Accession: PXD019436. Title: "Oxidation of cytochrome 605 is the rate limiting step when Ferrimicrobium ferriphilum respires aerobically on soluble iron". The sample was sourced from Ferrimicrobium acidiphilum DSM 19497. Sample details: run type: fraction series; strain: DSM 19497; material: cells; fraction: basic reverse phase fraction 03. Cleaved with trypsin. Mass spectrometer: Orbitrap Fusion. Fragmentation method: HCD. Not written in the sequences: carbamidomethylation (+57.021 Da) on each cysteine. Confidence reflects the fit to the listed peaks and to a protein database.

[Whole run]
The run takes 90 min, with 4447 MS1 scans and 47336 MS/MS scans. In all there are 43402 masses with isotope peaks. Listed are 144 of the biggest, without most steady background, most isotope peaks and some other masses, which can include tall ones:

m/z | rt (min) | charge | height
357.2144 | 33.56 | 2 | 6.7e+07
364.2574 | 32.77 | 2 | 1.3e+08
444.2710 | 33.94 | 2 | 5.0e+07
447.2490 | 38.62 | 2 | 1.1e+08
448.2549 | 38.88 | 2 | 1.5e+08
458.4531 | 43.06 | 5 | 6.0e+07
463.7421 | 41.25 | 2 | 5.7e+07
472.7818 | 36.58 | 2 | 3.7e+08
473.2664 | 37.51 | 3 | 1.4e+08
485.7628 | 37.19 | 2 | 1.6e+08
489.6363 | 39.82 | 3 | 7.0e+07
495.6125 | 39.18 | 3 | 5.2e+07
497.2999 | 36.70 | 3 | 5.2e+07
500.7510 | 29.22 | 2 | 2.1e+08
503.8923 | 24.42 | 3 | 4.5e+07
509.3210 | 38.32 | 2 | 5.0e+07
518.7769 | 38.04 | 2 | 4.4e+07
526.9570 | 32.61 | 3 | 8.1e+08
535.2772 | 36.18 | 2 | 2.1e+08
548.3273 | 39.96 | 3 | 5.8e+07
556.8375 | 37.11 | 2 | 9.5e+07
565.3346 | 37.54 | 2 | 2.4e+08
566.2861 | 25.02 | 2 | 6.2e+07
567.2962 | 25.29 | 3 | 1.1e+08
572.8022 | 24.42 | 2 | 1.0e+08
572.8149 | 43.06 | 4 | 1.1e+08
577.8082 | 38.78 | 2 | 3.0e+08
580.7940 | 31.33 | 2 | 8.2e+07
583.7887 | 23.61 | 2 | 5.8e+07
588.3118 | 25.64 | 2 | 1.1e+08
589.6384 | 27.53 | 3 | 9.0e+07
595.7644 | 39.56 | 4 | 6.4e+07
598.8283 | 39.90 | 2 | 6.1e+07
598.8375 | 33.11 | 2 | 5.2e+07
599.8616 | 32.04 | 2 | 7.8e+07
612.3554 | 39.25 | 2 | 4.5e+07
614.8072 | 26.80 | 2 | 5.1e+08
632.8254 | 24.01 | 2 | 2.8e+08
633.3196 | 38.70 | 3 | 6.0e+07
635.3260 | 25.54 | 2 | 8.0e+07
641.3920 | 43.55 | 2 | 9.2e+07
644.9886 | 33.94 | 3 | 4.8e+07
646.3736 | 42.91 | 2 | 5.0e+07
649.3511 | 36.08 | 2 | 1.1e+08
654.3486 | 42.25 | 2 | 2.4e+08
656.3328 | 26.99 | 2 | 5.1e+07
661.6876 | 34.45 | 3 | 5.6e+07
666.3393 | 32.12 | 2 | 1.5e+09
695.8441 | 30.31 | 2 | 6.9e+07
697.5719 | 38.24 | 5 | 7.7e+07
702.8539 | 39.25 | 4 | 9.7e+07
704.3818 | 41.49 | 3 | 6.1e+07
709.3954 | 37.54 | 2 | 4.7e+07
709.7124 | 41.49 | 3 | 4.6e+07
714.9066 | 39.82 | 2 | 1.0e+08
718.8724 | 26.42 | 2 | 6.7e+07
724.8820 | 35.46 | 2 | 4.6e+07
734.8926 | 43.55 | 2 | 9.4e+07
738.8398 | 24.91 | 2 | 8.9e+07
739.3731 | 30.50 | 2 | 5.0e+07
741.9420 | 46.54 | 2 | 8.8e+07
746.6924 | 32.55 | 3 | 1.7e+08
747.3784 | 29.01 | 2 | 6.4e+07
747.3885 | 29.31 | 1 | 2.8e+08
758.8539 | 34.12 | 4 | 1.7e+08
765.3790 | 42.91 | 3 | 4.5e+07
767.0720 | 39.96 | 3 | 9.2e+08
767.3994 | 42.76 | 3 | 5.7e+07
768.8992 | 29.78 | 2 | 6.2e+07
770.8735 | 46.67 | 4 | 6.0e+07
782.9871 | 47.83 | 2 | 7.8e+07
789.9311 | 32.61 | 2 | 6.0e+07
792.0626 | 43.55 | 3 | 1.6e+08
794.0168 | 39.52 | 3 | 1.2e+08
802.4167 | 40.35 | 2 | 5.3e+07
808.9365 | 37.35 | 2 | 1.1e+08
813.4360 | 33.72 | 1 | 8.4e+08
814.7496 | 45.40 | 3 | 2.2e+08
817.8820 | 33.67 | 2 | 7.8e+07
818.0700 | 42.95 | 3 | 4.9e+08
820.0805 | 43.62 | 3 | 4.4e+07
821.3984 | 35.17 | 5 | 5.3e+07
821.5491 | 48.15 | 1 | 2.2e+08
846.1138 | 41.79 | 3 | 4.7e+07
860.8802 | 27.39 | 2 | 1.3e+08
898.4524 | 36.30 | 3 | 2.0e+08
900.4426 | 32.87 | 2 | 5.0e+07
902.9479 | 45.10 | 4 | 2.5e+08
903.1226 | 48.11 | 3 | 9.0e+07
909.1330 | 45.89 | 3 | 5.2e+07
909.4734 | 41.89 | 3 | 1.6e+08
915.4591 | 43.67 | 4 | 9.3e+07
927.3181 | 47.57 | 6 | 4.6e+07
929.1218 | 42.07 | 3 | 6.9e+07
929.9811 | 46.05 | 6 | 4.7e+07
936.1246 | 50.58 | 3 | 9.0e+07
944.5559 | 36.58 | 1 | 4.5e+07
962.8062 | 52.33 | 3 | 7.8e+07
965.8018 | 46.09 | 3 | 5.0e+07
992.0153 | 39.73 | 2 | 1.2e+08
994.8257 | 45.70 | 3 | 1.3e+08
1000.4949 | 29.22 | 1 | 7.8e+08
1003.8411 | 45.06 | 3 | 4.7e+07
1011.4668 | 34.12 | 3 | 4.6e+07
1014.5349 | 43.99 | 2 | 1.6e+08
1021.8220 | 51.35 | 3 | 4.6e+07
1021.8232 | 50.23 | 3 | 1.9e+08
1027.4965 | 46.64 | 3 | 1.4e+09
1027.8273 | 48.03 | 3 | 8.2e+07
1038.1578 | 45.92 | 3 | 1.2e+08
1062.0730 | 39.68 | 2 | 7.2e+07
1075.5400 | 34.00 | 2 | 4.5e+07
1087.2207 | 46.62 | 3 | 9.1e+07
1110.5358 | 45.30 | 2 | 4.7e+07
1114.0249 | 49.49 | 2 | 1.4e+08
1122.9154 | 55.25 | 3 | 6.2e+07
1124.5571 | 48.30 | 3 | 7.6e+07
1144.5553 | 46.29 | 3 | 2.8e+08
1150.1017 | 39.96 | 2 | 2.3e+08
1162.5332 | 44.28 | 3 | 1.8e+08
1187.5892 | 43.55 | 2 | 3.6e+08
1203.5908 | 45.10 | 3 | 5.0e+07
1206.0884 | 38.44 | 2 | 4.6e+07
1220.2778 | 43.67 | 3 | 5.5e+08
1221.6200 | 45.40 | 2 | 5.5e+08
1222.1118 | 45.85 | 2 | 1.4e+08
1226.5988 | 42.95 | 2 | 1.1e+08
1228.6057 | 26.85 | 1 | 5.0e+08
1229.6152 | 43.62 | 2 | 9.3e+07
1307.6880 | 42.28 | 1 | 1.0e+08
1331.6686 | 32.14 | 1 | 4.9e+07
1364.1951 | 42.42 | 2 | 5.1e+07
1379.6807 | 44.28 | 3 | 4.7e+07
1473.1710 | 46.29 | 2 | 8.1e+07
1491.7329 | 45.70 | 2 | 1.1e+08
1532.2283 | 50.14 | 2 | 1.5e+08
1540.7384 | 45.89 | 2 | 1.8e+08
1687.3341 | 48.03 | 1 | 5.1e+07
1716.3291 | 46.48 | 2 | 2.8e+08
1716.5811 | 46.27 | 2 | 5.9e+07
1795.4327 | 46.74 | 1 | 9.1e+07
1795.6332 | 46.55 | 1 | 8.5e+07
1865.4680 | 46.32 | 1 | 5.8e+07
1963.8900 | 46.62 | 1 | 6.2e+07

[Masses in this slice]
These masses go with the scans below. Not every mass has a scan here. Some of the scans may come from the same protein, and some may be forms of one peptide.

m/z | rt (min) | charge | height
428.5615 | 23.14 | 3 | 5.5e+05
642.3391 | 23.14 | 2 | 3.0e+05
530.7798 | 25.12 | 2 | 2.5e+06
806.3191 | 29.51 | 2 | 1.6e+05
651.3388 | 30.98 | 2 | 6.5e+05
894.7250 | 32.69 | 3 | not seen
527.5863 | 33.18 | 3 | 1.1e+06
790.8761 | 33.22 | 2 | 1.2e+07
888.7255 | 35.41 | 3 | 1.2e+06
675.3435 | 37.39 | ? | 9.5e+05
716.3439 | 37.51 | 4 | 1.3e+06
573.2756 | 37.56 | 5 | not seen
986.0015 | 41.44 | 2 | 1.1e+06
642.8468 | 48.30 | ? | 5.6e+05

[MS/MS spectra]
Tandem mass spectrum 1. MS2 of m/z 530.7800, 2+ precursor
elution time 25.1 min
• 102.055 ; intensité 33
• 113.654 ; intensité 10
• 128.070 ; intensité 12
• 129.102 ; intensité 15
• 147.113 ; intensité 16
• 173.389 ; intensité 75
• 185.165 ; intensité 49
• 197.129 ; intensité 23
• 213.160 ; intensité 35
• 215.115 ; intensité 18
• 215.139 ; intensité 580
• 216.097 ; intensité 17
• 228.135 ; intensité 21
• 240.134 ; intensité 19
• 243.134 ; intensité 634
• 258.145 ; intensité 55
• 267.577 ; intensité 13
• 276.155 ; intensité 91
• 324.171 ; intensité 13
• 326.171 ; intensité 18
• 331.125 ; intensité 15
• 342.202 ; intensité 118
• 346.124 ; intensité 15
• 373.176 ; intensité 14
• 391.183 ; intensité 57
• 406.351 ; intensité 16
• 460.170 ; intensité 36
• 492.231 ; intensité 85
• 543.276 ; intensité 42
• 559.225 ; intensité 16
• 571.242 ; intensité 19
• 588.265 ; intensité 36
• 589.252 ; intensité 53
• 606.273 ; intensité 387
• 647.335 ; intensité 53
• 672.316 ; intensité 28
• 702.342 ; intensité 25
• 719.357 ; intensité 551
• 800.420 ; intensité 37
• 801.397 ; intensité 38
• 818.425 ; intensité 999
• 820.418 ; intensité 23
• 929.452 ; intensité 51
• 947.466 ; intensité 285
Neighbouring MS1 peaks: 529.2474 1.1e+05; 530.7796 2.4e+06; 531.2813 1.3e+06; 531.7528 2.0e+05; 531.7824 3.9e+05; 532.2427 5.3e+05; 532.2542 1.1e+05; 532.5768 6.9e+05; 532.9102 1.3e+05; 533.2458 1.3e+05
Identified fragments:
- 147.113: y1 +K
- 276.155: y2 +E
- 391.183: y3 +D
- 492.231: y4 +T
- 606.273: y5 +N
- 719.357: y6 +I
- 818.425: y7 +V
- 947.466: y8 +E
- 243.134: b2 +LE
- 342.202: b3 +V
- 129.102: y1-H2O
- 258.145: y2-H2O
- 373.176: y3-H2O
- 588.265: y5-H2O
- 589.252: y5-NH3
- 800.420: y7-H2O
- 801.397: y7-NH3
- 929.452: y8-H2O
- 215.139: a2
- 185.165: internal-VI-CO
- 213.160: internal-VI
- 216.097: internal-NT
- 228.135: internal-IN
- 331.125: internal-NTD
- 346.124: internal-TDE
- 460.170: internal-NTDE
- 102.055: imm E
Candidates: {"LEVINTDEK": 0.99}
Protein: Succinate--CoA ligase [ADP-forming] subunit beta (sucC, A0A0D8FTE7)

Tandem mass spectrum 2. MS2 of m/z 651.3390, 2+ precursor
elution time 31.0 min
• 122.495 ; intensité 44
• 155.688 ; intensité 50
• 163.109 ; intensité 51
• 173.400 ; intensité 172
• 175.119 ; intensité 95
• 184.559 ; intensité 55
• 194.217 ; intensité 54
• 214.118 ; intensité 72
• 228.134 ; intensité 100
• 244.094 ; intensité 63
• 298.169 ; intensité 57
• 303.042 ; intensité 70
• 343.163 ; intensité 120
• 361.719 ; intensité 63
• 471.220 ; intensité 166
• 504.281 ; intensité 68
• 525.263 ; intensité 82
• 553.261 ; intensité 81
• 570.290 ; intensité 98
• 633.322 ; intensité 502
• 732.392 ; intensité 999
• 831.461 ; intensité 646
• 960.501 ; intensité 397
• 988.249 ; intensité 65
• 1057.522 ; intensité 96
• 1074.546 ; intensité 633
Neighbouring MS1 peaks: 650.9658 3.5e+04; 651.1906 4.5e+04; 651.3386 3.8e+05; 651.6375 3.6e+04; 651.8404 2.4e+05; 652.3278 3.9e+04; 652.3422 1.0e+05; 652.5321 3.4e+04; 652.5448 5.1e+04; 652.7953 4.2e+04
Identified fragments:
- 175.119: y1 +R
- 504.281: y4 +ETV
- 633.322: y5 +E
- 732.392: y6 +V
- 831.461: y7 +V
- 960.501: y8 +E
- 1074.546: y9 +N
- 228.134: b3 +GAV
- 471.220: b5 +NE
- 570.290: b6 +V
- 1057.522: y9-NH3
- 553.261: b6-NH3
- 214.118: internal-VN
- 244.094: internal-NE
- 343.163: internal-VNE
Candidates: {"GAVNEVVEETVR": 0.99}
Protein: Putative multidrug export ATP-binding/permease protein (FEAC_01620, A0A0D8FY70)

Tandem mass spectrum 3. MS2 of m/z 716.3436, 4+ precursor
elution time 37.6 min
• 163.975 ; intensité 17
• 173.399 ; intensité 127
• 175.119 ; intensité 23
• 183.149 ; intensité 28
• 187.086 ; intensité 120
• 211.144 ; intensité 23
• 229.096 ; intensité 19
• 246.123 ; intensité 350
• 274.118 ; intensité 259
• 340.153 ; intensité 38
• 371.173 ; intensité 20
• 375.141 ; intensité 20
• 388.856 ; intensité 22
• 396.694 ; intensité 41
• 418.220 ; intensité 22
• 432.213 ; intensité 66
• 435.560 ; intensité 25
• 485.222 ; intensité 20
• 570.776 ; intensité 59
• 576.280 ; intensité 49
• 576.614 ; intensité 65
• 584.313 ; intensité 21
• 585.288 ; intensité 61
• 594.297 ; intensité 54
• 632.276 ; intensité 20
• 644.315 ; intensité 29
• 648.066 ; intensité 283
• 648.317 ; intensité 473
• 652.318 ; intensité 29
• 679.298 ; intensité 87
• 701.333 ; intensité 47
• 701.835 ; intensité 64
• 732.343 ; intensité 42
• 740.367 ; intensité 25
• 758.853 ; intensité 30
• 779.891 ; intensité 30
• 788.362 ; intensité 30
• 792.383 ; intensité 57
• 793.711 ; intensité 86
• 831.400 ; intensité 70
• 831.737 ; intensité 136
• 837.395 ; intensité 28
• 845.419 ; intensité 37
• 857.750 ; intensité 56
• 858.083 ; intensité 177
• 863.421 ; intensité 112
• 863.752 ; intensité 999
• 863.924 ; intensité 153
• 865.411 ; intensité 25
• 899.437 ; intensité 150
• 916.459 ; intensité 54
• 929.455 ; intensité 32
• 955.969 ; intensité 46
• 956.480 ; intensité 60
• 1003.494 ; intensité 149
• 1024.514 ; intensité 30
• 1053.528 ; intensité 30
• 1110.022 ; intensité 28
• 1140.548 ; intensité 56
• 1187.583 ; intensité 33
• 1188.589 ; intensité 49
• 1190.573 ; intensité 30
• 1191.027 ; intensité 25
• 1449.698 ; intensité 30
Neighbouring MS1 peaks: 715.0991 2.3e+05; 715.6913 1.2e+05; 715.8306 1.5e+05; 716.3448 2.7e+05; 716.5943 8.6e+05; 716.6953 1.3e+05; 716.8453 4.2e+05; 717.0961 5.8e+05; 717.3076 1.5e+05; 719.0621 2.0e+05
Identified fragments:
- 175.119: y1 +R
- 732.343: y5
- 845.419: y6 +I
- 916.459: y7 +A
- 1003.494: y8 +S
- 1140.548: y9 +H
- 570.776: y9++
- 644.315: y10++ +F
- 701.333: y11++ +N
- 758.853: y12++ +D
- 863.924: y14++ +PL
- 576.280: y14+++
- 899.437: y15++ +A
- 955.969: y16++ +I
- 1024.514: y17++ +H
- 1110.022: y19++ +NG
- 740.367: y19+++
- 793.711: y20+++ +C
- 831.400: y21+++ +L
- 863.752: y22+++ +P
- 648.066: y22++++
- 274.118: b2 +SW
- 371.173: b3 +P
- 788.362: b14++
- 585.288: y4-H2O
- 246.123: a2
- 183.149: internal-PL-CO
- 211.144: internal-PL
- 679.298: internal-PLCNGH
- 576.614: y14+++ 13C
- 648.317: y22++++ 13C
- 701.835: y11++ 13C
- 831.737: y21+++ 13C
Candidates: {"SWPLCNGHIAPLDNFHSAIEQYHR": 0.99}
Protein: Heme A synthase (ctaA1, A0A0D8FYV8)

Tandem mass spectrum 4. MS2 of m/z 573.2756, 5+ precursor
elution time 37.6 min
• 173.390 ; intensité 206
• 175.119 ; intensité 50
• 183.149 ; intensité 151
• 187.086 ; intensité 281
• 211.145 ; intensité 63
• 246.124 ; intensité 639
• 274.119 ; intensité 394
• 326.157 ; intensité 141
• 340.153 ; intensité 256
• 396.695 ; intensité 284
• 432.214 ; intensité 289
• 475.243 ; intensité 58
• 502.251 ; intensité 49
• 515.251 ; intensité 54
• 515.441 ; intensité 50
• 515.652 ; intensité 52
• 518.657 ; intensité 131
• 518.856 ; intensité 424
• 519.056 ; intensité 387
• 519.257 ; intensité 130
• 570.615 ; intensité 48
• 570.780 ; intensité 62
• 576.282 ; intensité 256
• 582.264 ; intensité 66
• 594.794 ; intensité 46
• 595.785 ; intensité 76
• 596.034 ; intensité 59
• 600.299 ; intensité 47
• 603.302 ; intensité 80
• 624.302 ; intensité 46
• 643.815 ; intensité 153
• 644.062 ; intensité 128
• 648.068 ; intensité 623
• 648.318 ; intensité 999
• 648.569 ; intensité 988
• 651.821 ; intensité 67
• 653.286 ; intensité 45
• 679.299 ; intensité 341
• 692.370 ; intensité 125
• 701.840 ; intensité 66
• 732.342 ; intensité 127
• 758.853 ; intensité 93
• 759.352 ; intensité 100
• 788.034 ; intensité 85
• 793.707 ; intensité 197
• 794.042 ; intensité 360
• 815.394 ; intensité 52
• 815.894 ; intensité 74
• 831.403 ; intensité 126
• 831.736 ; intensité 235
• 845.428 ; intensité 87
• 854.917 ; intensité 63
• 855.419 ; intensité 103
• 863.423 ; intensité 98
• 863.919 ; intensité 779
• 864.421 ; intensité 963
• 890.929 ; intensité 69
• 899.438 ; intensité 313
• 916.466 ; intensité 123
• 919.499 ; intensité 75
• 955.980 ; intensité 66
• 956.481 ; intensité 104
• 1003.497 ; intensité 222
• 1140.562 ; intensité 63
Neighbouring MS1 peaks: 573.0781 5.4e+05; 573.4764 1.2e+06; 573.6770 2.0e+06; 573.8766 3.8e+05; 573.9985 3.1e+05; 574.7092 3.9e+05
Same neutral mass as scan 3, in a different charge state and at about the same time. Recurring here: that scan's y9++, y12++, y14++, y14+++, y15++, y16++, y20+++ and y21+++.
Identified fragments:
- 175.119: y1 +R
- 475.243: y3 +YH
- 603.302: y4 +Q
- 732.342: y5 +E
- 845.428: y6 +I
- 916.466: y7 +A
- 1003.497: y8 +S
- 502.251: y8++
- 1140.562: y9 +H
- 570.780: y9++
- 758.853: y12++ +DNF
- 815.394: y13++ +L
- 863.919: y14++ +P
- 576.282: y14+++
- 899.438: y15++ +A
- 955.980: y16++ +I
- 793.707: y20+++
- 831.403: y21+++ +L
- 518.657: y22^5 +P
- 274.119: b2 +SW
- 854.917: y14-H2O++
- 890.929: y15-NH3++
- 246.124: a2
- 679.299: internal-PLCNGH
- 759.352: y12++ 13C
- 794.042: y20+++ 13C
- 815.894: y13++ 13C
- 831.736: y21+++ 13C
- 855.419: y14-H2O++ 13C
- 864.421: y14++ 13C
- 956.481: y16++ 13C
Candidates: {"SWPLCNGHIAPLDNFHSAIEQYHR": 0.99}
Protein: Heme A synthase (ctaA1, A0A0D8FYV8)

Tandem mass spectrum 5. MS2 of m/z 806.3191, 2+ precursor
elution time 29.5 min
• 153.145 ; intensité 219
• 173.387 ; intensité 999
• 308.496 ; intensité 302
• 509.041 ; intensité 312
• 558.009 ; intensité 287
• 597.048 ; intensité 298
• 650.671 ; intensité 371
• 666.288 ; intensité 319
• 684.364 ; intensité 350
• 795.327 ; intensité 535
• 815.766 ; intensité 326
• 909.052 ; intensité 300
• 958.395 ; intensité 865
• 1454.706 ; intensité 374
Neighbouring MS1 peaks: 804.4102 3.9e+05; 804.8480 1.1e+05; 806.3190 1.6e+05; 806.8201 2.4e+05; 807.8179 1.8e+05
Identified fragments:
- 666.288: y6
- 795.327: y7 +E
- 958.395: y8 +Y
Candidates: {"LDM[Oxidation]DYYESEMSGR": 0.90}
Protein: Putative multidrug export ATP-binding/permease protein (FEAC_01620, A0A0D8FY70)

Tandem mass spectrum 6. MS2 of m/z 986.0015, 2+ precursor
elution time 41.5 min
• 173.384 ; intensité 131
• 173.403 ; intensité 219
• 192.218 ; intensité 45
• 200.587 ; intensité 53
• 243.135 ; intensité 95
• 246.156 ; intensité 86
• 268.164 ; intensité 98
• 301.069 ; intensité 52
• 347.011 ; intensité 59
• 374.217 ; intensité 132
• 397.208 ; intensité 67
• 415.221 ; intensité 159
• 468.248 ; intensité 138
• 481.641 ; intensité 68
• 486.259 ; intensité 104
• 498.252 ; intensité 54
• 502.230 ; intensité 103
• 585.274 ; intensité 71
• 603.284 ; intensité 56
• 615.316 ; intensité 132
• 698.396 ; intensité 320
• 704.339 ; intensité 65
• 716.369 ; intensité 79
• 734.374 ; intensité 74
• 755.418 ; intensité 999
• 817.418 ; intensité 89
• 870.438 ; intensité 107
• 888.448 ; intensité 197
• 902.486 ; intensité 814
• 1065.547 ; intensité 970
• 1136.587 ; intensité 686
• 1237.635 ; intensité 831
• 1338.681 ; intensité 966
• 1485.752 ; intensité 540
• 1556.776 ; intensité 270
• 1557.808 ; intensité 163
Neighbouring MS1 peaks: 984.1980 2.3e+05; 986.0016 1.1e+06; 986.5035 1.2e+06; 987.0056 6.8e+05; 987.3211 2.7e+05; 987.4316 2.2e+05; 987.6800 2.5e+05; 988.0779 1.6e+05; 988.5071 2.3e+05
Identified fragments:
- 246.156: y2 +AR
- 374.217: y3 +Q
- 698.396: y6 +PNI
- 755.418: y7 +G
- 902.486: y8 +F
- 1065.547: y9 +Y
- 1136.587: y10 +A
- 1237.635: y11 +T
- 1338.681: y12 +T
- 1485.752: y13 +F
- 1556.776: y14 +A
- 415.221: b4
- 486.259: b5 +A
- 734.374: b7 +FT
- 268.164: b3-H2O
- 397.208: b4-H2O
- 468.248: b5-H2O
- 615.316: b6-H2O
- 716.369: b7-H2O
- 817.418: b8-H2O
- 888.448: b9-H2O
- 243.135: internal-IE
Candidates: {"ATIEAFTTAYFGPNIQAR": 0.99}
Protein: Phenylalanine--tRNA ligase alpha subunit (pheS, A0A0D8FTR1)

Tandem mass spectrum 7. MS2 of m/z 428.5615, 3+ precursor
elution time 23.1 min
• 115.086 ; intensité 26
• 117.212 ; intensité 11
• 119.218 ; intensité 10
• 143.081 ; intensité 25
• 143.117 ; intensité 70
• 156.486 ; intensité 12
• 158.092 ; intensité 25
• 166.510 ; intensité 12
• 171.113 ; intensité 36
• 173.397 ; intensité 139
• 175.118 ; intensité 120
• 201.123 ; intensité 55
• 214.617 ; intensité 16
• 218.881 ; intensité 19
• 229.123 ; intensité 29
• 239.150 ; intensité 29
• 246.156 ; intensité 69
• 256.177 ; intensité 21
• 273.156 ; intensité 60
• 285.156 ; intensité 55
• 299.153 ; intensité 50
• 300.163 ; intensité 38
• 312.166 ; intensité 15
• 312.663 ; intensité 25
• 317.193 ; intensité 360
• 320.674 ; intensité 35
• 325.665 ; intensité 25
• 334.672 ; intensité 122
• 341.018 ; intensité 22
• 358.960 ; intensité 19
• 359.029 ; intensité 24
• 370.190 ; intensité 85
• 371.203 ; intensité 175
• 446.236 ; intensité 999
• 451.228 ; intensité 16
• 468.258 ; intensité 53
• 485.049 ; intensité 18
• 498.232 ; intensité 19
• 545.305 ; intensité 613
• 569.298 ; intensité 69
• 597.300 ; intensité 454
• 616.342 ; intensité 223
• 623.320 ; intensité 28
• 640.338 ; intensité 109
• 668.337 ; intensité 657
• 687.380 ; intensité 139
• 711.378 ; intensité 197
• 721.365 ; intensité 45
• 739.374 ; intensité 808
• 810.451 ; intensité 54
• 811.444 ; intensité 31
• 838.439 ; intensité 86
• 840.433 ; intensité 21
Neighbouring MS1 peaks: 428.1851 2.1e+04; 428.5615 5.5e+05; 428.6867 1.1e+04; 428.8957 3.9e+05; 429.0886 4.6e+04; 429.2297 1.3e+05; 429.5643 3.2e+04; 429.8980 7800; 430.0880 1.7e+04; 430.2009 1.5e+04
Identified fragments:
- 175.118: y1 +R
- 246.156: y2 +A
- 317.193: y3 +A
- 446.236: y4 +E
- 545.305: y5 +V
- 273.156: y5++
- 616.342: y6 +A
- 687.380: y7 +A
- 256.177: b2 +VR
- 371.203: b3 +D
- 468.258: b4 +P
- 597.300: b5 +E
- 299.153: b5++
- 668.337: b6 +A
- 334.672: b6++
- 739.374: b7 +A
- 370.190: b7++
- 838.439: b8 +V
- 158.092: y1-NH3
- 300.163: y3-NH3
- 214.617: y4-H2O++
- 239.150: b2-NH3
- 451.228: b4-NH3
- 325.665: b6-H2O++
- 721.365: b7-H2O
- 640.338: a6
- 711.378: a7
- 810.451: a8
- 115.086: internal-AA-CO
- 143.081: internal-AA
- 143.117: internal-AV-CO
- 171.113: internal-AV
- 498.232: internal-RDPE
Candidates: {"VRDPEAAVEAAR": 0.99}
Protein: Succinate--CoA ligase [ADP-forming] subunit beta (sucC, A0A0D8FTE7)

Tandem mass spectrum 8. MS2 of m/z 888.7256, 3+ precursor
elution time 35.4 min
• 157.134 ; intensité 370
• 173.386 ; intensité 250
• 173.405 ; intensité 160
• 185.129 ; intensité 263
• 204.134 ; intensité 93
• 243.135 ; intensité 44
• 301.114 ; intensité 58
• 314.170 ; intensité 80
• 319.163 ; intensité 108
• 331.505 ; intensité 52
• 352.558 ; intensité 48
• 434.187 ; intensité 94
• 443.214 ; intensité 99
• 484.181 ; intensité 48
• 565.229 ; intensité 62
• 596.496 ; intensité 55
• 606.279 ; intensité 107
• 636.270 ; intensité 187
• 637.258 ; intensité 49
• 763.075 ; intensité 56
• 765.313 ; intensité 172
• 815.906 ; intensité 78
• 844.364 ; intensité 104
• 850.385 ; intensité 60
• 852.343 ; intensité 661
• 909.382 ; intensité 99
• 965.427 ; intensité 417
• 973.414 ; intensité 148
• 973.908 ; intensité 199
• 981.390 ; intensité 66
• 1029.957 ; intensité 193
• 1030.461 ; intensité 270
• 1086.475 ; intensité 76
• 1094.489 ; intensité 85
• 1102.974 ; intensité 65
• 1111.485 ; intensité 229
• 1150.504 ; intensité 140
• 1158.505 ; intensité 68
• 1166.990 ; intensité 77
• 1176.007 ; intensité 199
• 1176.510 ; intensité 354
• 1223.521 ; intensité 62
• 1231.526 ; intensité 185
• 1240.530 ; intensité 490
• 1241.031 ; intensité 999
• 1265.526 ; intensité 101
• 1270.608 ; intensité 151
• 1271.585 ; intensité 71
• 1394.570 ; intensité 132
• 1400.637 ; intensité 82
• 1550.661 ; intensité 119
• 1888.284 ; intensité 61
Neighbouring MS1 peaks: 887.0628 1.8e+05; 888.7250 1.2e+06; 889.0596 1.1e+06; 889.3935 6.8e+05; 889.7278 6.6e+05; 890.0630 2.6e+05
Identified fragments:
- 204.134: y2 +GK
- 319.163: y3 +D
- 434.187: y4 +D
- 565.229: y5 +M
- 636.270: y6 +A
- 765.313: y7 +E
- 852.343: y8 +S
- 965.427: y9 +L
- 1150.504: y11 +GQ
- 1265.526: y12 +D
- 1394.570: y13 +E
- 1550.661: y15 +GV
- 844.364: y16++ +H
- 973.414: y18++ +EE
- 1029.957: y19++ +I
- 1111.485: y20++ +Y
- 1176.007: y21++ +E
- 1240.530: y22++ +E
- 185.129: b2 +AI
- 314.170: b3 +E
- 443.214: b4 +E
- 606.279: b5 +Y
- 1270.608: b11
- 850.385: b15++
- 1102.974: y20-NH3++
- 1166.990: y21-H2O++
- 1231.526: y22-H2O++
- 157.134: a2
- 243.135: internal-IE
- 301.114: internal-DGQ
- 973.908: y18++ 13C
- 1030.461: y19++ 13C
- 1176.510: y21++ 13C
- 1241.031: y22++ 13C
Candidates: {"AIEEYIEEHGVEDGQLSEAMDDGK": 0.99}
Protein: site-specific DNA-methyltransferase (adenine-specific) (hsdM, A0A0D8FU30)

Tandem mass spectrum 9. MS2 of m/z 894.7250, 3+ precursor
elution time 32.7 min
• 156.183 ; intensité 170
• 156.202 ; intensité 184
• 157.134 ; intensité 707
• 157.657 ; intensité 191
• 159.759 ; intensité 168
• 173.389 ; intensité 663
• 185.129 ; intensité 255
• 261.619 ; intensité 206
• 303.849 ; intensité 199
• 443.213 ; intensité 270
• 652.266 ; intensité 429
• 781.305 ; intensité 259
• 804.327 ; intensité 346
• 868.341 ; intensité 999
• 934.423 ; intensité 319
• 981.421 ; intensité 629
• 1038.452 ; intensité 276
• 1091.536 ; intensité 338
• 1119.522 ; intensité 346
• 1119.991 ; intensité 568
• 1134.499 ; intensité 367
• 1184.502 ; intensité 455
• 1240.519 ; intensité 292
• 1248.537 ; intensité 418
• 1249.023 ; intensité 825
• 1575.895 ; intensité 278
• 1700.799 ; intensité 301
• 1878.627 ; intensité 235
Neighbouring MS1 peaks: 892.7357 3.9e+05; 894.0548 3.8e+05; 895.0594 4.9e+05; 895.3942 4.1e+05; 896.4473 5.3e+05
Identified fragments:
- 652.266: y6
- 781.305: y7 +E
- 868.341: y8 +S
- 981.421: y9 +L
- 1248.537: y22++
- 185.129: b2 +AI
- 443.213: b4 +EE
- 157.134: a2
Candidates: {"AIEEYIEEHGVEDGQLSEAM[Oxidation]DDGK as its M+2 isotope": 0.75, "AIEEYIEEHGVEDGQ[Deamidated]LSEAM[Oxidation]DDGK as its M+1 isotope": 0.15}
A deamidated peptide is hard to tell from a heavier isotope of the unmodified one.
Protein: site-specific DNA-methyltransferase (adenine-specific) (hsdM, A0A0D8FU30)

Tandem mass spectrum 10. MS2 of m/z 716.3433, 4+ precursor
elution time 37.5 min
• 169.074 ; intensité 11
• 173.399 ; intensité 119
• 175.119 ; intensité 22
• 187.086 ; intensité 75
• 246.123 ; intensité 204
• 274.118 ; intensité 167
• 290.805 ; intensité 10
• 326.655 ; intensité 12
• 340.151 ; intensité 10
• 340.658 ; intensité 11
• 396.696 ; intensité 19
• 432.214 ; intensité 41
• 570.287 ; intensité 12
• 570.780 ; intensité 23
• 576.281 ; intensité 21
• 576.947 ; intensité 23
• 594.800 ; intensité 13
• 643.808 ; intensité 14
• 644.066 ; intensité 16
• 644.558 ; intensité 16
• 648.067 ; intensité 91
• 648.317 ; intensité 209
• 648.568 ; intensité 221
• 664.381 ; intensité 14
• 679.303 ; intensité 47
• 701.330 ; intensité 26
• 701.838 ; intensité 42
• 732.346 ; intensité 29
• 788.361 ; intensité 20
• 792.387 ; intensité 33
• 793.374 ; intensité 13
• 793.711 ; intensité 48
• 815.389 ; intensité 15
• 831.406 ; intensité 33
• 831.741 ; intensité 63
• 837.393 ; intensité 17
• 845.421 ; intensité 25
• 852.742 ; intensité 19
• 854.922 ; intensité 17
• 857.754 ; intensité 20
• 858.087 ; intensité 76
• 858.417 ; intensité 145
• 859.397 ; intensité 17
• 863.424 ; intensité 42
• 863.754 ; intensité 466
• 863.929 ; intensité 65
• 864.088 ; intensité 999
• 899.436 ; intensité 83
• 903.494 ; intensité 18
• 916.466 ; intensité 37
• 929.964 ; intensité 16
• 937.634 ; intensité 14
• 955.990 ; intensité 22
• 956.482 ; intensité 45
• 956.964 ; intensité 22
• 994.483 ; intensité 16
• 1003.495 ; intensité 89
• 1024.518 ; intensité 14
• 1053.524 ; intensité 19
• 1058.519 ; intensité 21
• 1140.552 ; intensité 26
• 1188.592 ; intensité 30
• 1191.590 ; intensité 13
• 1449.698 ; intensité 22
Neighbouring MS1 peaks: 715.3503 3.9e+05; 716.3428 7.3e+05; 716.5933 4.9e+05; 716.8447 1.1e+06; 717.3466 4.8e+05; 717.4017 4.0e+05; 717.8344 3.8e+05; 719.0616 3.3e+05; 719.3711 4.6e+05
Same precursor as scan 3 and at about the same time. The peaks in common include that scan's y14+++, y15++, y16++, y17++, y20+++, y21+++, y22+++ and y22++++.
Identified fragments:
- 175.119: y1 +R
- 732.346: y5
- 845.421: y6 +I
- 916.466: y7 +A
- 1003.495: y8 +S
- 1140.552: y9 +H
- 570.780: y9++
- 701.330: y11++ +NF
- 815.389: y13++ +LD
- 863.929: y14++ +P
- 576.281: y14+++
- 899.436: y15++ +A
- 955.990: y16++ +I
- 1024.518: y17++ +H
- 793.711: y20+++ +CNG
- 831.406: y21+++ +L
- 863.754: y22+++ +P
- 648.067: y22++++
- 274.118: b2 +SW
- 788.361: b14++
- 854.922: y14-H2O++
- 246.123: a2
- 679.303: internal-PLCNGH
- 648.317: y22++++ 13C
- 648.568: y22++++ 13C2
- 701.838: y11++ 13C
- 831.741: y21+++ 13C
- 864.088: y22+++ 13C
Candidates: {"SWPLCNGHIAPLDNFHSAIEQYHR": 0.99}
Protein: Heme A synthase (ctaA1, A0A0D8FYV8)

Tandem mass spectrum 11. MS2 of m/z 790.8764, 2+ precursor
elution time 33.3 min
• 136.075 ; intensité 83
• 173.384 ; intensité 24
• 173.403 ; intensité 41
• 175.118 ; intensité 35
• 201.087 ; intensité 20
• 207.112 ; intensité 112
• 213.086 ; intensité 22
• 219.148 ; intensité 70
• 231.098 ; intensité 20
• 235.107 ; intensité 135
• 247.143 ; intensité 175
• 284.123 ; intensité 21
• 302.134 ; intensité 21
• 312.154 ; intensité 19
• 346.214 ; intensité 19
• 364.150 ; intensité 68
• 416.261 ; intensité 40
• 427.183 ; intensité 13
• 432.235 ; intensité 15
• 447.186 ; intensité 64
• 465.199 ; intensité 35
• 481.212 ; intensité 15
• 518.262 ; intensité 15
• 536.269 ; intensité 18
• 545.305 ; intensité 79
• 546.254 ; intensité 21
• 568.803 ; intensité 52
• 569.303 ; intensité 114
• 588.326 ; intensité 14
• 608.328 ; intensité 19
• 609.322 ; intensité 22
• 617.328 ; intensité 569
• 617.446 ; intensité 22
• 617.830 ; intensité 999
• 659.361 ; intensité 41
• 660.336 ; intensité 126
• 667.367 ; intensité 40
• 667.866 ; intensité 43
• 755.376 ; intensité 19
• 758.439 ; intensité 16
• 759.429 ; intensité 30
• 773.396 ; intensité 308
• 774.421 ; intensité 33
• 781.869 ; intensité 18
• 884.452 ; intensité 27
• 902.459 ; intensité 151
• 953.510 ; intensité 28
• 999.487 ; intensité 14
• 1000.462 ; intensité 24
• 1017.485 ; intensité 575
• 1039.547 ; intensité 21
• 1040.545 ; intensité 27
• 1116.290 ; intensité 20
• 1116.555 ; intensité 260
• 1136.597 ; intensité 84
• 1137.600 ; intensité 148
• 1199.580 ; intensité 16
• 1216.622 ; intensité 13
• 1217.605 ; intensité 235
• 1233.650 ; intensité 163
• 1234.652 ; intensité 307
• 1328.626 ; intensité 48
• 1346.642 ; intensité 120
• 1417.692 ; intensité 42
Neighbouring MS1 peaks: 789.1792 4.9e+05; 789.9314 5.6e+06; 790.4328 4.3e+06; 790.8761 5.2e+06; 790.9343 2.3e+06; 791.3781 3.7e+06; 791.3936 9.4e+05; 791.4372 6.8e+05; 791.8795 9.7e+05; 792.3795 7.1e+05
Identified fragments:
- 175.118: y1 +R
- 416.261: y3 +QL
- 545.305: y4 +E
- 660.336: y5 +D
- 902.459: y7 +EL
- 1017.485: y8 +D
- 1116.555: y9 +V
- 1217.605: y10 +T
- 1346.642: y11 +E
- 1417.692: y12 +A
- 235.107: b2 +YA
- 364.150: b3 +E
- 465.199: b4 +T
- 884.452: y7-H2O
- 999.487: y8-H2O
- 1000.462: y8-NH3
- 1199.580: y10-H2O
- 1328.626: y11-H2O
- 447.186: b4-H2O
- 546.254: b5-H2O
- 207.112: a2
- 781.869: parent-H2O++
- 284.123: internal-AET-H2O
- 302.134: internal-AET
- 136.075: imm Y
Candidates: {"YAETVDELDEQLR": 0.99}
Protein: site-specific DNA-methyltransferase (adenine-specific) (hsdM, A0A0D8FU30)

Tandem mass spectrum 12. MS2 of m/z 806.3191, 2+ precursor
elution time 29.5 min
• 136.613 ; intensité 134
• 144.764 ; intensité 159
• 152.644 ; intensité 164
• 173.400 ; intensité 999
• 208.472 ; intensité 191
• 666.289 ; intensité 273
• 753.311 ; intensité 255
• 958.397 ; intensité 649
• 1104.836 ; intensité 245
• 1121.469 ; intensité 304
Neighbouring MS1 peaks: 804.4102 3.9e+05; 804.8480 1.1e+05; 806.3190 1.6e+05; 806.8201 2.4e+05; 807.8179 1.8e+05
Identified fragments:
- 666.289: y6
- 958.397: y8 +YE
- 1121.469: y9 +Y
- 753.311: b6-CH4SO
Candidates: {"LDM[Oxidation]DYYESEMSGR": 0.90}
Protein: Putative multidrug export ATP-binding/permease protein (FEAC_01620, A0A0D8FY70)

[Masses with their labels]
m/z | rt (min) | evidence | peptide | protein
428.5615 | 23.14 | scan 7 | VRDPEAAVEAAR | sucC
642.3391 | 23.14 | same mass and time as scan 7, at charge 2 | VRDPEAAVEAAR | sucC
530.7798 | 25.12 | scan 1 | LEVINTDEK | sucC
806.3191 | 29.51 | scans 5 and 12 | LDM[Oxidation]DYYESEMSGR | Putative multidrug export ATP-binding/permease protein (A0A0D8FY70)
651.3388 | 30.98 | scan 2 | GAVNEVVEETVR | Putative multidrug export ATP-binding/permease protein (A0A0D8FY70)
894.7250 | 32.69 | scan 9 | AIEEYIEEHGVEDGQLSEAM[Oxidation]DDGK as its M+2 isotope (uncertain) | hsdM
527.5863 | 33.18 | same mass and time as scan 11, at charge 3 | YAETVDELDEQLR | hsdM
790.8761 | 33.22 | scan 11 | YAETVDELDEQLR | hsdM
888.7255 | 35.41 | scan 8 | AIEEYIEEHGVEDGQLSEAMDDGK | hsdM
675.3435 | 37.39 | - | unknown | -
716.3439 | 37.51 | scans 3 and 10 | SWPLCNGHIAPLDNFHSAIEQYHR | ctaA1
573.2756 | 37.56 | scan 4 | SWPLCNGHIAPLDNFHSAIEQYHR | ctaA1
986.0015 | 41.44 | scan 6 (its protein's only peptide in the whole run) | ATIEAFTTAYFGPNIQAR | pheS (rests on one peptide)
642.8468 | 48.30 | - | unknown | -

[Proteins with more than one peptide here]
- Scans 1 and 7: 2 peptides of Succinate--CoA ligase [ADP-forming] subunit beta (sucC, A0A0D8FTE7). These scans cover residues 25-36 and 294-302 of its 383 residues.
- Scans 2, 5 and 12: 2 peptides of Putative multidrug export ATP-binding/permease protein (FEAC_01620, A0A0D8FY70). These scans cover residues 190-201 and 711-723 of its 1181 residues.
- Scans 8, 9 and 11: 2 peptides of site-specific DNA-methyltransferase (adenine-specific) (hsdM, A0A0D8FU30). These scans cover residues 654-677 and 782-794 of its 810 residues.